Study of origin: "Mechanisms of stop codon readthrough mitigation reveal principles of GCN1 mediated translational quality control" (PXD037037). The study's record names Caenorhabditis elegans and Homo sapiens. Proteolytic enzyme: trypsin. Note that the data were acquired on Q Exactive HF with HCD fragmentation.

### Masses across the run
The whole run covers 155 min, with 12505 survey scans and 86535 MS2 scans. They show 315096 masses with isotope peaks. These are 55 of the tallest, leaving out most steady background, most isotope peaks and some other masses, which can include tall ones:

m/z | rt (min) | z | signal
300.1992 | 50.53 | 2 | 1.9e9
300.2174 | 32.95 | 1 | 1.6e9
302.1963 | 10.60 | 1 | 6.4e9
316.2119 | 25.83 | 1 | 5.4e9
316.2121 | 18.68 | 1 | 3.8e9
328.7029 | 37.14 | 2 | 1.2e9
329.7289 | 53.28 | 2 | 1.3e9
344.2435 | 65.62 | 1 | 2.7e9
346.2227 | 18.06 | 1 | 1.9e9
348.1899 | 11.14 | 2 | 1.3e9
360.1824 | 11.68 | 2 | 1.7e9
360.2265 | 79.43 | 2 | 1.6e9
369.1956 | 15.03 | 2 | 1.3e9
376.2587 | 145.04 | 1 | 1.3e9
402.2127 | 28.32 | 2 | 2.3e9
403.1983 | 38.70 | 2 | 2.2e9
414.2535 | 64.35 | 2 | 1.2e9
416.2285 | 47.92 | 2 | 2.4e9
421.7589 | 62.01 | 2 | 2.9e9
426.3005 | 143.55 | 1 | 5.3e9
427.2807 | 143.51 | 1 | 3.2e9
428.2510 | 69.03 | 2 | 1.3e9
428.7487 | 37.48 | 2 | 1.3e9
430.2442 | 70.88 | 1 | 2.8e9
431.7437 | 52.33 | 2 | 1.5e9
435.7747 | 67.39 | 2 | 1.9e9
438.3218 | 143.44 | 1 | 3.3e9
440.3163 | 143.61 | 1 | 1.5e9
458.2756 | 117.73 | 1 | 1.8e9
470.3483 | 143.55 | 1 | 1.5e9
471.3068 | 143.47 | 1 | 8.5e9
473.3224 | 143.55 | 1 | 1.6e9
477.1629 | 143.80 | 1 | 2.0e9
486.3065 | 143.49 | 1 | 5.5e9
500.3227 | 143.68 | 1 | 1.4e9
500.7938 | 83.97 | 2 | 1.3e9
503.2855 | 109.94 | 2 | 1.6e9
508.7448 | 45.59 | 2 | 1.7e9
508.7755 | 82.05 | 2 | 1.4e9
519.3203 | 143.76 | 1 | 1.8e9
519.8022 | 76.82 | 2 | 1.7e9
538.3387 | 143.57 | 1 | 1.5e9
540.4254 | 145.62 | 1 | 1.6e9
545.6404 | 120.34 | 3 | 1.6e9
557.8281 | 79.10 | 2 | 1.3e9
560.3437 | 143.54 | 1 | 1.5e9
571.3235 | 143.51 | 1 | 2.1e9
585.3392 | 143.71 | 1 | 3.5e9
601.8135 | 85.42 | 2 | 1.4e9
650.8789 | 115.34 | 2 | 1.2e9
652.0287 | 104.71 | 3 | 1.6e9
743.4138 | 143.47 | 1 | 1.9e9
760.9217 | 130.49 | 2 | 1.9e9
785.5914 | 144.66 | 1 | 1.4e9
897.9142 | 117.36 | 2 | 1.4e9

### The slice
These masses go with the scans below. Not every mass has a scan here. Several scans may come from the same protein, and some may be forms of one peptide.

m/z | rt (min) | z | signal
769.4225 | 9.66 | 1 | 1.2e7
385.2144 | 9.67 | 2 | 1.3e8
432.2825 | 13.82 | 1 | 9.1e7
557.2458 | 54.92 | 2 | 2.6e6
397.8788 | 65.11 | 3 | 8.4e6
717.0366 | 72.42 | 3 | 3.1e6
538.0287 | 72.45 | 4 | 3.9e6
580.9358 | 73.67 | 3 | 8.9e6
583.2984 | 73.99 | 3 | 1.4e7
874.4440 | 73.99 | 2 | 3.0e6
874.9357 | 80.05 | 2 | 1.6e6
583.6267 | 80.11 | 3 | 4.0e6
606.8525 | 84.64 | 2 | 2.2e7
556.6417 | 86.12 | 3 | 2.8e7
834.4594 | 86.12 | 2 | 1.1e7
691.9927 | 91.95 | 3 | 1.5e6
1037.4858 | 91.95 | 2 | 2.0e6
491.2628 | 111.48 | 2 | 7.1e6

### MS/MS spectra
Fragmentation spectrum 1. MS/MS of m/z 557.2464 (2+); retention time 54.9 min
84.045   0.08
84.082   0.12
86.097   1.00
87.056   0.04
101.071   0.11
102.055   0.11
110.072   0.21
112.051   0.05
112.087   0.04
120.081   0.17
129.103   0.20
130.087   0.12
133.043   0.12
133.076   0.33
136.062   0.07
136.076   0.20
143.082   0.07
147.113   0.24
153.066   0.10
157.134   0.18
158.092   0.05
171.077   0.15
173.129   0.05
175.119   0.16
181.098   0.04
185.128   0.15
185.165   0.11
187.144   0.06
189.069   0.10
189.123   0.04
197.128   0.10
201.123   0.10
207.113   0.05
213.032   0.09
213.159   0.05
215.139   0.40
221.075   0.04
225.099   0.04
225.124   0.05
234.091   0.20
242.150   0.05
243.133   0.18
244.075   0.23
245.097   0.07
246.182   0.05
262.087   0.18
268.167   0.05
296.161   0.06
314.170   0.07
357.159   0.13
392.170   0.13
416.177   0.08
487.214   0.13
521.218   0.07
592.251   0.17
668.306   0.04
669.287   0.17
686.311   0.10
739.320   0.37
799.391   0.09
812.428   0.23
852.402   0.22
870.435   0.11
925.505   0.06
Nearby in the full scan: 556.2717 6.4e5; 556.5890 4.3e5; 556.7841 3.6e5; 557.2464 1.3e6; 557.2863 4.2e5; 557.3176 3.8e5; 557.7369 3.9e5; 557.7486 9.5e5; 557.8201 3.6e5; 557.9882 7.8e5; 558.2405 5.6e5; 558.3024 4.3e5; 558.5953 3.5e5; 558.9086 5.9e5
Proposed sequence: C[Carbamidomethyl]TIFAEGC[Carbamidomethyl]R
ID confidence: secure, 99%
Assignments:
| m/z | ion |
|---|---|
| 175.119 | y1 |
| 392.170 | y3 |
| 521.218 | y4 |
| 592.251 | y5 |
| 739.320 | y6 |
| 852.402 | y7 |
| 262.087 | b2 |
| 158.092 | y1-NH3 |
| 244.075 | b2-H2O |
| 357.159 | b3-H2O |
| 133.043 | a1 |
| 234.091 | a2 |
| 84.045 | E-H2O immonium |
| 86.097 | L/I immonium |
| 102.055 | E immonium |
| 112.087 | R-NH3 immonium |
| 120.081 | F immonium |

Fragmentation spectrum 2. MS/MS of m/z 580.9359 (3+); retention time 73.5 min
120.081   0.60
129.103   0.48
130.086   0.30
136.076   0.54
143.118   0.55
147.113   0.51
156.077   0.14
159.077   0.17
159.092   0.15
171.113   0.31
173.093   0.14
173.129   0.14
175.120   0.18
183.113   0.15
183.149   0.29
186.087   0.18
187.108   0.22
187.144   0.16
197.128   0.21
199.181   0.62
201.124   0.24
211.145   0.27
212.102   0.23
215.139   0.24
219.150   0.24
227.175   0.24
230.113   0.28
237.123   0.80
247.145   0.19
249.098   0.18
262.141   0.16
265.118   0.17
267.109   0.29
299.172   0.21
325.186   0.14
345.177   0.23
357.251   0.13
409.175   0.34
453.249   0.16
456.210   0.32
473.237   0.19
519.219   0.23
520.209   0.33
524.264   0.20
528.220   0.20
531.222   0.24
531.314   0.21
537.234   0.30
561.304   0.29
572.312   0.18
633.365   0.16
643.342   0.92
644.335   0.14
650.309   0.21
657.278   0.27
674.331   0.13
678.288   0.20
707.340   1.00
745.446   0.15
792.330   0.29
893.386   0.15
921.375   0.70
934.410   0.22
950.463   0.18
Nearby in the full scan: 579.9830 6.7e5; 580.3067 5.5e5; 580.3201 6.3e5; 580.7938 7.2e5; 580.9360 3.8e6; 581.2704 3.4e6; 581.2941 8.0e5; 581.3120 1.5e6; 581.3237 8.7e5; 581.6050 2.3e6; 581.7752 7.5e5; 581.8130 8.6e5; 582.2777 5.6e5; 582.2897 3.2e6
Proposed sequence: TYEHFNEIGIQM[Oxidation]DK
ID confidence: secure, 99%
Assignments:
| m/z | ion |
|---|---|
| 147.113 | y1 |
| 262.141 | y2 |
| 409.175 | y3 |
| 537.234 | y4 |
| 707.340 | y6 |
| 674.331 | y11^2 |
| 265.118 | b2 |
| 531.222 | b4 |
| 678.288 | b5 |
| 792.330 | b6 |
| 921.375 | b7 |
| 129.103 | y1-H2O |
| 130.086 | y1-NH3 |
| 345.177 | y3-CH4SO |
| 473.237 | y4-CH4SO |
| 519.219 | y4-H2O |
| 520.209 | y4-NH3 |
| 643.342 | y6-CH4SO |
| 237.123 | a2 |
| 893.386 | a7 |
| 299.172 | internal GIQ |
| 528.220 | internal EHFN |
| 120.081 | F immonium |
| 136.076 | Y immonium |

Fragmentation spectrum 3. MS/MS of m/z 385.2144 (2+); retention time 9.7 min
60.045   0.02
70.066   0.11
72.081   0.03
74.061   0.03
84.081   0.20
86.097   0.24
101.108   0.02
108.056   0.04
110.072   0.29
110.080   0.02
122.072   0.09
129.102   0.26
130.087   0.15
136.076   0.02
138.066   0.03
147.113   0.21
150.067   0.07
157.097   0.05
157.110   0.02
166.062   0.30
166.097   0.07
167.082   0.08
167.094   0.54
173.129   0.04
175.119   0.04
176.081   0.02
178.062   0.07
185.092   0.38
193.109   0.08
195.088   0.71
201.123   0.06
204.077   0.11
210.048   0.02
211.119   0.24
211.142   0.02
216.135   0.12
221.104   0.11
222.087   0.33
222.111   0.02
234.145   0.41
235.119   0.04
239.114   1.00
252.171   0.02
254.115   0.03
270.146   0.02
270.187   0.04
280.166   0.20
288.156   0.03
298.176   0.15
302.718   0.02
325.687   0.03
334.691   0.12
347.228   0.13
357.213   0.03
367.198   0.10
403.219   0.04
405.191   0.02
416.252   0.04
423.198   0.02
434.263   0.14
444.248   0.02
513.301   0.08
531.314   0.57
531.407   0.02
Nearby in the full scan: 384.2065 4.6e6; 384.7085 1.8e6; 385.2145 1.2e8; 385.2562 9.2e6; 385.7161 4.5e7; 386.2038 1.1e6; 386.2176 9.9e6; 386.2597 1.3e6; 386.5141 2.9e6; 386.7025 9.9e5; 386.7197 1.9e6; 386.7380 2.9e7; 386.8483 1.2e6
Proposed sequence: THPSISK
ID confidence: secure, 99%
Assignments:
| m/z | ion |
|---|---|
| 147.113 | y1 |
| 234.145 | y2 |
| 347.228 | y3 |
| 434.263 | y4 |
| 531.314 | y5 |
| 334.691 | y6^2 |
| 239.114 | b2 |
| 423.198 | b4 |
| 129.102 | y1-H2O |
| 130.087 | y1-NH3 |
| 216.135 | y2-H2O |
| 416.252 | y4-H2O |
| 513.301 | y5-H2O |
| 325.687 | y6-H2O^2 |
| 221.104 | b2-H2O |
| 405.191 | b4-H2O |
| 74.061 | a1 |
| 211.119 | a2 |
| 157.097 | internal PS-CO |
| 167.082 | internal PS-H2O |
| 173.129 | internal SI-CO |
| 185.092 | internal PS |
| 201.123 | internal SI |
| 235.119 | internal HP |
| 270.146 | internal SIS-H2O |
| 280.166 | internal PSI-H2O |
| 288.156 | internal SIS |
| 298.176 | internal PSI |
| 60.045 | S immonium |
| 70.066 | P immonium |
| 84.081 | K-NH3 immonium |
| 86.097 | L/I immonium |
| 101.108 | K immonium |
| 110.072 | H immonium |

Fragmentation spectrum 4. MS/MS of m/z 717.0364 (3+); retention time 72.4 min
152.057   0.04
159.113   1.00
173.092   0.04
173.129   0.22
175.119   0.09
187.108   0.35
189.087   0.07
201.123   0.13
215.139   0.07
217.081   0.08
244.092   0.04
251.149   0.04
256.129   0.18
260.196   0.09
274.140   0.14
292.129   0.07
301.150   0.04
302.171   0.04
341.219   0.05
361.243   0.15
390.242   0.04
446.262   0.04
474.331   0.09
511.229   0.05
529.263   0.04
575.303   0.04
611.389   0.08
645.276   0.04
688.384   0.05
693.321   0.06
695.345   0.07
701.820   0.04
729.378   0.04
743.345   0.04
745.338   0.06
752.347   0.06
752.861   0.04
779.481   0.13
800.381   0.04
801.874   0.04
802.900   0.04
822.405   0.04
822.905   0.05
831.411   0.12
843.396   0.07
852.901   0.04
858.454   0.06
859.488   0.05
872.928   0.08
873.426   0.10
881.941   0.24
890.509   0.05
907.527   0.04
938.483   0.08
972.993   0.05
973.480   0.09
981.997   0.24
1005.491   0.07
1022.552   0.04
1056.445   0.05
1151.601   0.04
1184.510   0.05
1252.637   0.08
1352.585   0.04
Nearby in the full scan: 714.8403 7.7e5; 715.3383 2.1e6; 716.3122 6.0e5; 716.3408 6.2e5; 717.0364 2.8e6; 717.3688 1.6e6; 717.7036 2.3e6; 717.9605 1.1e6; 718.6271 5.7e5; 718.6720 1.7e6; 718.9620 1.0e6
Proposed sequence: SVSLTGTNHTEDQPAHLTLK
ID confidence: secure, 99%
Assignments:
| m/z | ion |
|---|---|
| 260.196 | y2 |
| 361.243 | y3 |
| 474.331 | y4 |
| 611.389 | y5 |
| 779.481 | y7 |
| 390.242 | y7^2 |
| 907.527 | y8 |
| 1022.552 | y9 |
| 1151.601 | y10 |
| 1252.637 | y11 |
| 802.900 | y14^2 |
| 831.411 | y15^2 |
| 881.941 | y16^2 |
| 938.483 | y17^2 |
| 981.997 | y18^2 |
| 187.108 | b2 |
| 274.140 | b3 |
| 890.509 | y8-NH3 |
| 822.405 | y15-H2O^2 |
| 822.905 | y15-NH3^2 |
| 872.928 | y16-H2O^2 |
| 873.426 | y16-NH3^2 |
| 972.993 | y18-H2O^2 |
| 973.480 | y18-NH3^2 |
| 256.129 | b3-H2O |
| 743.345 | b8-NH3 |
| 1352.585 | b13-H2O |
| 159.113 | a2 |
| 173.129 | internal SL-CO |
| 201.123 | internal SL |
| 215.139 | internal LT |
| 244.092 | internal DQ |
| 251.149 | internal HL |
| 302.171 | internal SLT |

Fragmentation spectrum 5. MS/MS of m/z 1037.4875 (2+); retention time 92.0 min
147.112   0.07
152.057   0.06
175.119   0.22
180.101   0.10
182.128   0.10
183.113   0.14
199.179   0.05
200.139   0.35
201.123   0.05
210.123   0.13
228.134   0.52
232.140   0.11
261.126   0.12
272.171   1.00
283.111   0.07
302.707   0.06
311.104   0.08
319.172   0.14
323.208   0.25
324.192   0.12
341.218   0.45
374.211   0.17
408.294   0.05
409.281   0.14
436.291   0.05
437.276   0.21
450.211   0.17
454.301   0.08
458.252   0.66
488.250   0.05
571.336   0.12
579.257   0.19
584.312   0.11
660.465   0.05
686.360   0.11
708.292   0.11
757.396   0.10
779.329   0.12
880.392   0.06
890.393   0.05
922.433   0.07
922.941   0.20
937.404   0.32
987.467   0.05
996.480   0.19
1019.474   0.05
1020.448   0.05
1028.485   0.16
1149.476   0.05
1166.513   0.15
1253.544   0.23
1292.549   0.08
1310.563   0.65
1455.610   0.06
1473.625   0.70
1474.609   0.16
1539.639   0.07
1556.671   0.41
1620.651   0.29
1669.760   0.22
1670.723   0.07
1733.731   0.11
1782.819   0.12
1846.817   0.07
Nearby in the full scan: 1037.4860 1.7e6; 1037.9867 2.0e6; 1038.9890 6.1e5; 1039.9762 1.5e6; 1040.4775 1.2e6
Proposed sequence: QVLIM[Oxidation]YGSQTGTAEEMSGR
ID confidence: secure, 99%
Assignments:
| m/z | ion |
|---|---|
| 175.119 | y1 |
| 232.140 | y2 |
| 319.172 | y3 |
| 450.211 | y4 |
| 579.257 | y5 |
| 708.292 | y6 |
| 779.329 | y7 |
| 880.392 | y8 |
| 937.404 | y9 |
| 1166.513 | y11 |
| 1253.544 | y12 |
| 1310.563 | y13 |
| 1473.625 | y14 |
| 1620.651 | y15 |
| 1733.731 | y16 |
| 1846.817 | y17 |
| 228.134 | b2 |
| 341.218 | b3 |
| 454.301 | b4 |
| 1020.448 | y10-H2O |
| 1149.476 | y11-NH3 |
| 1292.549 | y13-H2O |
| 1455.610 | y14-H2O |
| 1556.671 | y15-CH4SO |
| 1782.819 | y17-CH4SO |
| 210.123 | b2-H2O |
| 323.208 | b3-H2O |
| 324.192 | b3-NH3 |
| 436.291 | b4-H2O |
| 437.276 | b4-NH3 |
| 584.312 | b5-NH3 |
| 1019.474 | b9-NH3 |
| 200.139 | a2 |
| 1028.485 | precursor-H2O^2 |
| 261.126 | internal IM[Oxidation] |
| 283.111 | internal M[Oxidation]Y-CO |
| 311.104 | internal M[Oxidation]Y |
| 374.211 | internal LIM[Oxidation] |

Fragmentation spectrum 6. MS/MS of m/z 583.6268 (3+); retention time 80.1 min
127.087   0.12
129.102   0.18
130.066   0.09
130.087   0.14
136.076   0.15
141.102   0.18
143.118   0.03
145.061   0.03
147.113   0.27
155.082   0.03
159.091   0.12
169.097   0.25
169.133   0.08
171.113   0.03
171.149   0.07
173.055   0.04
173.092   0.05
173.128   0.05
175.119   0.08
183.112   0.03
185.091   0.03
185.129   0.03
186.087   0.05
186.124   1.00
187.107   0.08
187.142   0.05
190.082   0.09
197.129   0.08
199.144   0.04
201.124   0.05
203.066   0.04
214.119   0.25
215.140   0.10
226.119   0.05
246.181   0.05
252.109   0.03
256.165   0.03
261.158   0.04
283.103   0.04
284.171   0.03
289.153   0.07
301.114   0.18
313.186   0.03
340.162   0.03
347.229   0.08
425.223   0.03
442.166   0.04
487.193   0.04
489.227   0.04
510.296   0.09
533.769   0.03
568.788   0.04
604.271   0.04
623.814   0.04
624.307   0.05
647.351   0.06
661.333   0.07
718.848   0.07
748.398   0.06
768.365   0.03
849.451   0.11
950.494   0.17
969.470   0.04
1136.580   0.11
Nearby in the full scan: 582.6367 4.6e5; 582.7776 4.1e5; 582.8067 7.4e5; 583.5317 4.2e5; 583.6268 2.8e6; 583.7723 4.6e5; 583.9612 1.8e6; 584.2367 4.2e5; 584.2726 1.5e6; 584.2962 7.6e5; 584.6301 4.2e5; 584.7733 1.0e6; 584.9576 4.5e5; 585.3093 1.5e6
Proposed sequence: NVVN[Deamidated]GQWTTTHYTVK
ID confidence: secure, 98%
Assignments:
| m/z | ion |
|---|---|
| 147.113 | y1 |
| 246.181 | y2 |
| 347.229 | y3 |
| 510.296 | y4 |
| 647.351 | y5 |
| 748.398 | y6 |
| 849.451 | y7 |
| 425.223 | y7^2 |
| 950.494 | y8 |
| 1136.580 | y9 |
| 568.788 | y9^2 |
| 661.333 | y11^2 |
| 718.848 | y12^2 |
| 768.365 | y13^2 |
| 214.119 | b2 |
| 313.186 | b3 |
| 129.102 | y1-H2O |
| 130.087 | y1-NH3 |
| 623.814 | y10-H2O^2 |
| 624.307 | y10-NH3^2 |
| 186.124 | a2 |
| 145.061 | internal N[Deamidated]G-CO |
| 171.149 | internal VV-CO |
| 173.055 | internal N[Deamidated]G |
| 173.128 | internal TV-CO |
| 183.112 | internal TV-H2O |
| 186.087 | internal GQ |
| 199.144 | internal VV |
| 201.124 | internal TV |
| 301.114 | internal N[Deamidated]GQ |
| 340.162 | internal TTH |
| 487.193 | internal N[Deamidated]GQW |
| 136.076 | Y immonium |
| 159.091 | W immonium |

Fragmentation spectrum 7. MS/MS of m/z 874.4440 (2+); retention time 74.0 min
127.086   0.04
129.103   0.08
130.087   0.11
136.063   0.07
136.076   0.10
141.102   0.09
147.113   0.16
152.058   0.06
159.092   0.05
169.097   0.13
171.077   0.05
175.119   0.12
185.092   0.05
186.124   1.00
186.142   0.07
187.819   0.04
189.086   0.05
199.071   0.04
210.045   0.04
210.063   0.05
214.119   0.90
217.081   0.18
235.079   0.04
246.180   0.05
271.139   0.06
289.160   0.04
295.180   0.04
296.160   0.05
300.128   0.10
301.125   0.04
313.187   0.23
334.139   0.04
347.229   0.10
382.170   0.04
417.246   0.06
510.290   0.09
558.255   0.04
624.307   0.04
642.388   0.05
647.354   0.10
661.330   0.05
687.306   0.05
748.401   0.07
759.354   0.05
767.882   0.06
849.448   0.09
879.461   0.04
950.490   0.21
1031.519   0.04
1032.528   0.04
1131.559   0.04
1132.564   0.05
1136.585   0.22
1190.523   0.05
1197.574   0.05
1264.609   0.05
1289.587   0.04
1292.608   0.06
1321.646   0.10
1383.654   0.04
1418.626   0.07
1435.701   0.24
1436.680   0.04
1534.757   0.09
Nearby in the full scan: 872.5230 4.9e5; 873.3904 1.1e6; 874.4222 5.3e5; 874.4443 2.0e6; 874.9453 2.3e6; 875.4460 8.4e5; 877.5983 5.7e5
Relative to scan 6, the neutral mass is about 0.99 Da lighter. The peaks in common include that scan's y3, y4, y5, y6, y7, y8, y9 and y11^2. Shifted by that mass, divided by the ion's charge: that scan's y13^2 to 767.882.
Proposed sequence: NVVNGQWTTTHYTVK
ID confidence: secure, 99%
Assignments:
| m/z | ion |
|---|---|
| 147.113 | y1 |
| 246.180 | y2 |
| 347.229 | y3 |
| 510.290 | y4 |
| 647.354 | y5 |
| 748.401 | y6 |
| 849.448 | y7 |
| 950.490 | y8 |
| 1136.585 | y9 |
| 1264.609 | y10 |
| 1321.646 | y11 |
| 661.330 | y11^2 |
| 1435.701 | y12 |
| 1534.757 | y13 |
| 767.882 | y13^2 |
| 214.119 | b2 |
| 313.187 | b3 |
| 129.103 | y1-H2O |
| 130.087 | y1-NH3 |
| 624.307 | y10-NH3^2 |
| 295.180 | b3-H2O |
| 296.160 | b3-NH3 |
| 1383.654 | b12-H2O |
| 186.124 | a2 |
| 271.139 | internal VNG |
| 300.128 | internal NGQ |
| 136.076 | Y immonium |
| 159.092 | W immonium |

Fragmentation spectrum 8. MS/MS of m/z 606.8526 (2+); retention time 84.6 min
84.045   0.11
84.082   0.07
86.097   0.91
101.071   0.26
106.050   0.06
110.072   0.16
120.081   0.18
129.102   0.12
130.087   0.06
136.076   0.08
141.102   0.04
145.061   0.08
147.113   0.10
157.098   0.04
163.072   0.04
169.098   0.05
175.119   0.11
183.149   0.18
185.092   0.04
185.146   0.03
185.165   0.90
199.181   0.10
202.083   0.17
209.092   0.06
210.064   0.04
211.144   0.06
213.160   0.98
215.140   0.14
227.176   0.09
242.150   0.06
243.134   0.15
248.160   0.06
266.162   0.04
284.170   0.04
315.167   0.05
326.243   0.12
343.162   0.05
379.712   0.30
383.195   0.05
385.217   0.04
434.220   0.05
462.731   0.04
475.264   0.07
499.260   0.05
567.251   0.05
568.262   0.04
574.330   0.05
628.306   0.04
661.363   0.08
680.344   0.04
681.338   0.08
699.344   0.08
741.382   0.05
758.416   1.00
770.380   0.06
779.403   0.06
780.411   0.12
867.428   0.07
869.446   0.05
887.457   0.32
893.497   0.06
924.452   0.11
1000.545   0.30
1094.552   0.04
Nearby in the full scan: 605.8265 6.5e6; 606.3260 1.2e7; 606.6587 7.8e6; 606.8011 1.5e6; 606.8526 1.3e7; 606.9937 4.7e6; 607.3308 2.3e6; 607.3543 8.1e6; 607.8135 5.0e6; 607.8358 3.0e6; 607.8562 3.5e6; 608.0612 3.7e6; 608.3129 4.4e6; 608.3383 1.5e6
Proposed sequence: VLIEPSVNSVR
ID confidence: secure, 99%
Assignments:
| m/z | ion |
|---|---|
| 175.119 | y1 |
| 475.264 | y4 |
| 574.330 | y5 |
| 661.363 | y6 |
| 758.416 | y7 |
| 379.712 | y7^2 |
| 887.457 | y8 |
| 1000.545 | y9 |
| 213.160 | b2 |
| 326.243 | b3 |
| 741.382 | y7-NH3 |
| 869.446 | y8-H2O |
| 185.165 | a2 |
| 157.098 | internal PS-CO |
| 185.092 | internal PS |
| 199.181 | internal LI-CO |
| 202.083 | internal NS |
| 215.140 | internal IE-CO |
| 227.176 | internal LI |
| 243.134 | internal IE |
| 84.045 | E-H2O immonium |
| 86.097 | L/I immonium |
Apparently also in the isolation window: VIQPLGDGLGPAAENTHK (3+, m/z 606.32): y1 147.113, y2 284.170, y3 385.217, y4 499.260, y5 628.306, y6 699.344, y7 770.380, y8 867.428, y9 924.452, y11 1094.552

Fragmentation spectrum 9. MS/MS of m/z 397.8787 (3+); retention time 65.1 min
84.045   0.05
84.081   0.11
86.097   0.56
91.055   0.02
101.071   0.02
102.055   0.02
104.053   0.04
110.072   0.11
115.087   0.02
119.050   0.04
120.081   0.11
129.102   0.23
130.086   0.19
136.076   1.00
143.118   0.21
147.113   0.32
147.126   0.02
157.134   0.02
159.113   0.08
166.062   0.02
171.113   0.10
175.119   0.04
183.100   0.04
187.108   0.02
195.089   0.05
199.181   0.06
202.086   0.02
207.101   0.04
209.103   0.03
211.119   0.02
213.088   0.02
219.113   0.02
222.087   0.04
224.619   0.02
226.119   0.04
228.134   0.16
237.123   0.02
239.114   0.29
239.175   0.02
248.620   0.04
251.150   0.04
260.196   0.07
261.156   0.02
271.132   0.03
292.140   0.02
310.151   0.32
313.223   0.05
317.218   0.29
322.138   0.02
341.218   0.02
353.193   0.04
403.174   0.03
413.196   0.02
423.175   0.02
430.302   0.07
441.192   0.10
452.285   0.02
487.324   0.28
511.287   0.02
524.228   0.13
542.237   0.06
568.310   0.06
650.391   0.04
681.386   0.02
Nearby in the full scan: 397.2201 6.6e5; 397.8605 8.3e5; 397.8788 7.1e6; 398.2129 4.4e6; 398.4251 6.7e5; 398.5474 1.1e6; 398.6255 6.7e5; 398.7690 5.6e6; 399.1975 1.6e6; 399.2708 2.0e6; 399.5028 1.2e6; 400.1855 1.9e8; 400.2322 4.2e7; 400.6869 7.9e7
Proposed sequence: THAMTYGIGLK
ID confidence: secure, 99%
Assignments:
| m/z | ion |
|---|---|
| 147.113 | y1 |
| 260.196 | y2 |
| 317.218 | y3 |
| 159.113 | y3^2 |
| 430.302 | y4 |
| 487.324 | y5 |
| 650.391 | y6 |
| 239.114 | b2 |
| 310.151 | b3 |
| 441.192 | b4 |
| 542.237 | b5 |
| 129.102 | y1-H2O |
| 130.086 | y1-NH3 |
| 292.140 | b3-H2O |
| 524.228 | b5-H2O |
| 211.119 | a2 |
| 413.196 | a4 |
| 143.118 | internal GI-CO |
| 171.113 | internal GI |
| 209.103 | internal HA |
| 228.134 | internal GIG |
| 322.138 | internal TYG |
| 341.218 | internal GIGL |
| 84.081 | K-NH3 immonium |
| 86.097 | L/I immonium |
| 104.053 | M immonium |
| 110.072 | H immonium |
| 136.076 | Y immonium |

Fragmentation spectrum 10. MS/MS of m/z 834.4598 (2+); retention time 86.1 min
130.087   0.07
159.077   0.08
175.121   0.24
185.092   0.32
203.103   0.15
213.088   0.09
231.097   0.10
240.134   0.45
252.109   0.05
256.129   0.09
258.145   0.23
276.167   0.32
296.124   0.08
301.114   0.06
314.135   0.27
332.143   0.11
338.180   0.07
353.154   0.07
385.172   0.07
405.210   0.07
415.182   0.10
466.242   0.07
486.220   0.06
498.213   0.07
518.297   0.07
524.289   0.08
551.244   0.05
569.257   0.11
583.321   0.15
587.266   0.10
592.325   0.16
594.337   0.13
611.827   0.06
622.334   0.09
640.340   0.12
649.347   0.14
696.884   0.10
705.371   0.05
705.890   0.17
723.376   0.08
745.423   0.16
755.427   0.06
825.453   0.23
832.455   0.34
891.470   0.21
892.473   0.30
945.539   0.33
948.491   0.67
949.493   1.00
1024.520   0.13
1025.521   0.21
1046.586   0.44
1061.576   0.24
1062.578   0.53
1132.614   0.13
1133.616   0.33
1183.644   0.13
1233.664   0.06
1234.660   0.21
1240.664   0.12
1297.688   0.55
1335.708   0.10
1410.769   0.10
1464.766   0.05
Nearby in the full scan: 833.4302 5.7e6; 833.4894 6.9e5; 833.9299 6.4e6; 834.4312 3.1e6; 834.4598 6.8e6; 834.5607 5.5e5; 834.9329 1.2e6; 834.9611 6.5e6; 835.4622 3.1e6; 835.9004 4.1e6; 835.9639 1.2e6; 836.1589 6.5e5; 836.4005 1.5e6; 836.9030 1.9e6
Proposed sequence: ASVIGGHTLSGAVIETR
ID confidence: secure, 99%
Assignments:
| m/z | ion |
|---|---|
| 175.121 | y1 |
| 276.167 | y2 |
| 405.210 | y3 |
| 518.297 | y4 |
| 745.423 | y7 |
| 832.455 | y8 |
| 945.539 | y9 |
| 1046.586 | y10 |
| 1183.644 | y11 |
| 592.325 | y11^2 |
| 1240.664 | y12 |
| 1297.688 | y13 |
| 649.347 | y13^2 |
| 1410.769 | y14 |
| 705.890 | y14^2 |
| 755.427 | y15^2 |
| 159.077 | b2 |
| 258.145 | b3 |
| 622.334 | b7 |
| 723.376 | b8 |
| 696.884 | b15^2 |
| 583.321 | y11-H2O^2 |
| 611.827 | y12-H2O^2 |
| 640.340 | y13-H2O^2 |
| 240.134 | b3-H2O |
| 705.371 | b8-H2O |
| 1132.614 | b13-H2O |
| 594.337 | a7 |
| 825.453 | precursor-H2O^2 |
| 213.088 | internal ET-H2O |
| 231.097 | internal ET |
| 252.109 | internal GGH |
Apparently also in the isolation window: TTETTALGGPGGVSVYR (2+, m/z 833.43): b2 203.103, y2 338.180, y9 891.470, y10 948.491, y11 1061.576, y13 1233.664

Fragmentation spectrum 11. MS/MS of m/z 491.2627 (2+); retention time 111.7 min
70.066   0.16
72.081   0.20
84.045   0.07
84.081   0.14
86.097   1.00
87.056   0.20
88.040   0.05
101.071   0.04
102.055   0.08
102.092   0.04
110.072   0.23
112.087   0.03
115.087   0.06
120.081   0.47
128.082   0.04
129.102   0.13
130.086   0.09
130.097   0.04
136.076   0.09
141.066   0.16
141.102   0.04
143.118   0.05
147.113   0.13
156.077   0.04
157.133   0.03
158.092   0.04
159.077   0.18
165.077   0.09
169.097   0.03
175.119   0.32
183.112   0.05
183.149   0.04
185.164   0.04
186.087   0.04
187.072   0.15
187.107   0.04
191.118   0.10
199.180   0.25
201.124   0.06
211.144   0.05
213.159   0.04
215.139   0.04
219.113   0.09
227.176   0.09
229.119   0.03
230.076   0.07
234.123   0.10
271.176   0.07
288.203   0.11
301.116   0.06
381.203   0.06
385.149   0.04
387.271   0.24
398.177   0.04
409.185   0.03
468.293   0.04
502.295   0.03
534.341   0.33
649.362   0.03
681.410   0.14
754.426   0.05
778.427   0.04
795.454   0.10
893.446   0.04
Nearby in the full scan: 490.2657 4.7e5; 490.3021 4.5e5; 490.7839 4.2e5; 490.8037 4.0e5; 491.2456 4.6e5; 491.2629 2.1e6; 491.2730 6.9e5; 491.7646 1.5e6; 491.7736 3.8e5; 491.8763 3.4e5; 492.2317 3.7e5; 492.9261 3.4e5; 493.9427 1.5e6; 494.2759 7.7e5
Proposed sequence: ADNFFVLR
ID confidence: secure, 99%
Assignments:
| m/z | ion |
|---|---|
| 175.119 | y1 |
| 288.203 | y2 |
| 387.271 | y3 |
| 534.341 | y4 |
| 681.410 | y5 |
| 795.454 | y6 |
| 187.072 | b2 |
| 301.116 | b3 |
| 158.092 | y1-NH3 |
| 271.176 | y2-NH3 |
| 778.427 | y6-NH3 |
| 893.446 | y7-NH3 |
| 159.077 | a2 |
| 185.164 | internal VL-CO |
| 213.159 | internal VL |
| 230.076 | internal DN |
| 409.185 | internal NFF |
| 72.081 | V immonium |
| 86.097 | L/I immonium |
| 87.056 | N immonium |
| 88.040 | D immonium |
| 112.087 | R-NH3 immonium |
| 120.081 | F immonium |

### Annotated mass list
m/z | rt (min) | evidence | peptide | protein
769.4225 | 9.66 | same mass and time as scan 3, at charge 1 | THPSISK | let-721
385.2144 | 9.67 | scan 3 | THPSISK | let-721
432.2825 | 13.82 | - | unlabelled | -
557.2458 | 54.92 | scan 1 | C[Carbamidomethyl]TIFAEGC[Carbamidomethyl]R | let-721
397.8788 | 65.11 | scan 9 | THAMTYGIGLK | let-721
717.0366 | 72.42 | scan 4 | SVSLTGTNHTEDQPAHLTLK | let-721
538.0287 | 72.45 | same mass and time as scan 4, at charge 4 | SVSLTGTNHTEDQPAHLTLK | let-721
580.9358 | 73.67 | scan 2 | TYEHFNEIGIQM[Oxidation]DK | emb-8
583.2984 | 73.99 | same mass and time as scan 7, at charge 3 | NVVNGQWTTTHYTVK | let-721
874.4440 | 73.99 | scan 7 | NVVNGQWTTTHYTVK | let-721
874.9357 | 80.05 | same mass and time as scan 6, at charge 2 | NVVN[Deamidated]GQWTTTHYTVK | let-721
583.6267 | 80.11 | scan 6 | NVVN[Deamidated]GQWTTTHYTVK | let-721
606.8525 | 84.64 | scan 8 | VLIEPSVNSVR | arx-6
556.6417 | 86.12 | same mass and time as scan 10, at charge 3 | ASVIGGHTLSGAVIETR | let-721
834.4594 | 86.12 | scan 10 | ASVIGGHTLSGAVIETR | let-721
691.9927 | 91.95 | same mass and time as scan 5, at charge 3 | QVLIM[Oxidation]YGSQTGTAEEMSGR | emb-8
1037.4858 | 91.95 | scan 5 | QVLIM[Oxidation]YGSQTGTAEEMSGR | emb-8
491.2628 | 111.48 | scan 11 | ADNFFVLR | arx-6

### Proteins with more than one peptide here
- Scans 1, 3, 4, 6, 7, 9 and 10: 6 peptides of Electron transfer flavoprotein-ubiquinone oxidoreductase, mitochondrial (let-721, Q11190). These scans cover residues 17-31, 88-104, 223-231, 246-256, 326-332 and 500-519 of its 597 residues.
- Scans 2 and 5: 2 peptides of NADPH--cytochrome P450 reductase (emb-8, Q09590). These scans cover residues 72-90 and 170-183 of its 662 residues.
- Scans 8 and 11: 2 peptides of Probable actin-related protein 2/3 complex subunit 4 (arx-6, P58798). These scans cover residues 61-71 and 98-105 of its 169 residues.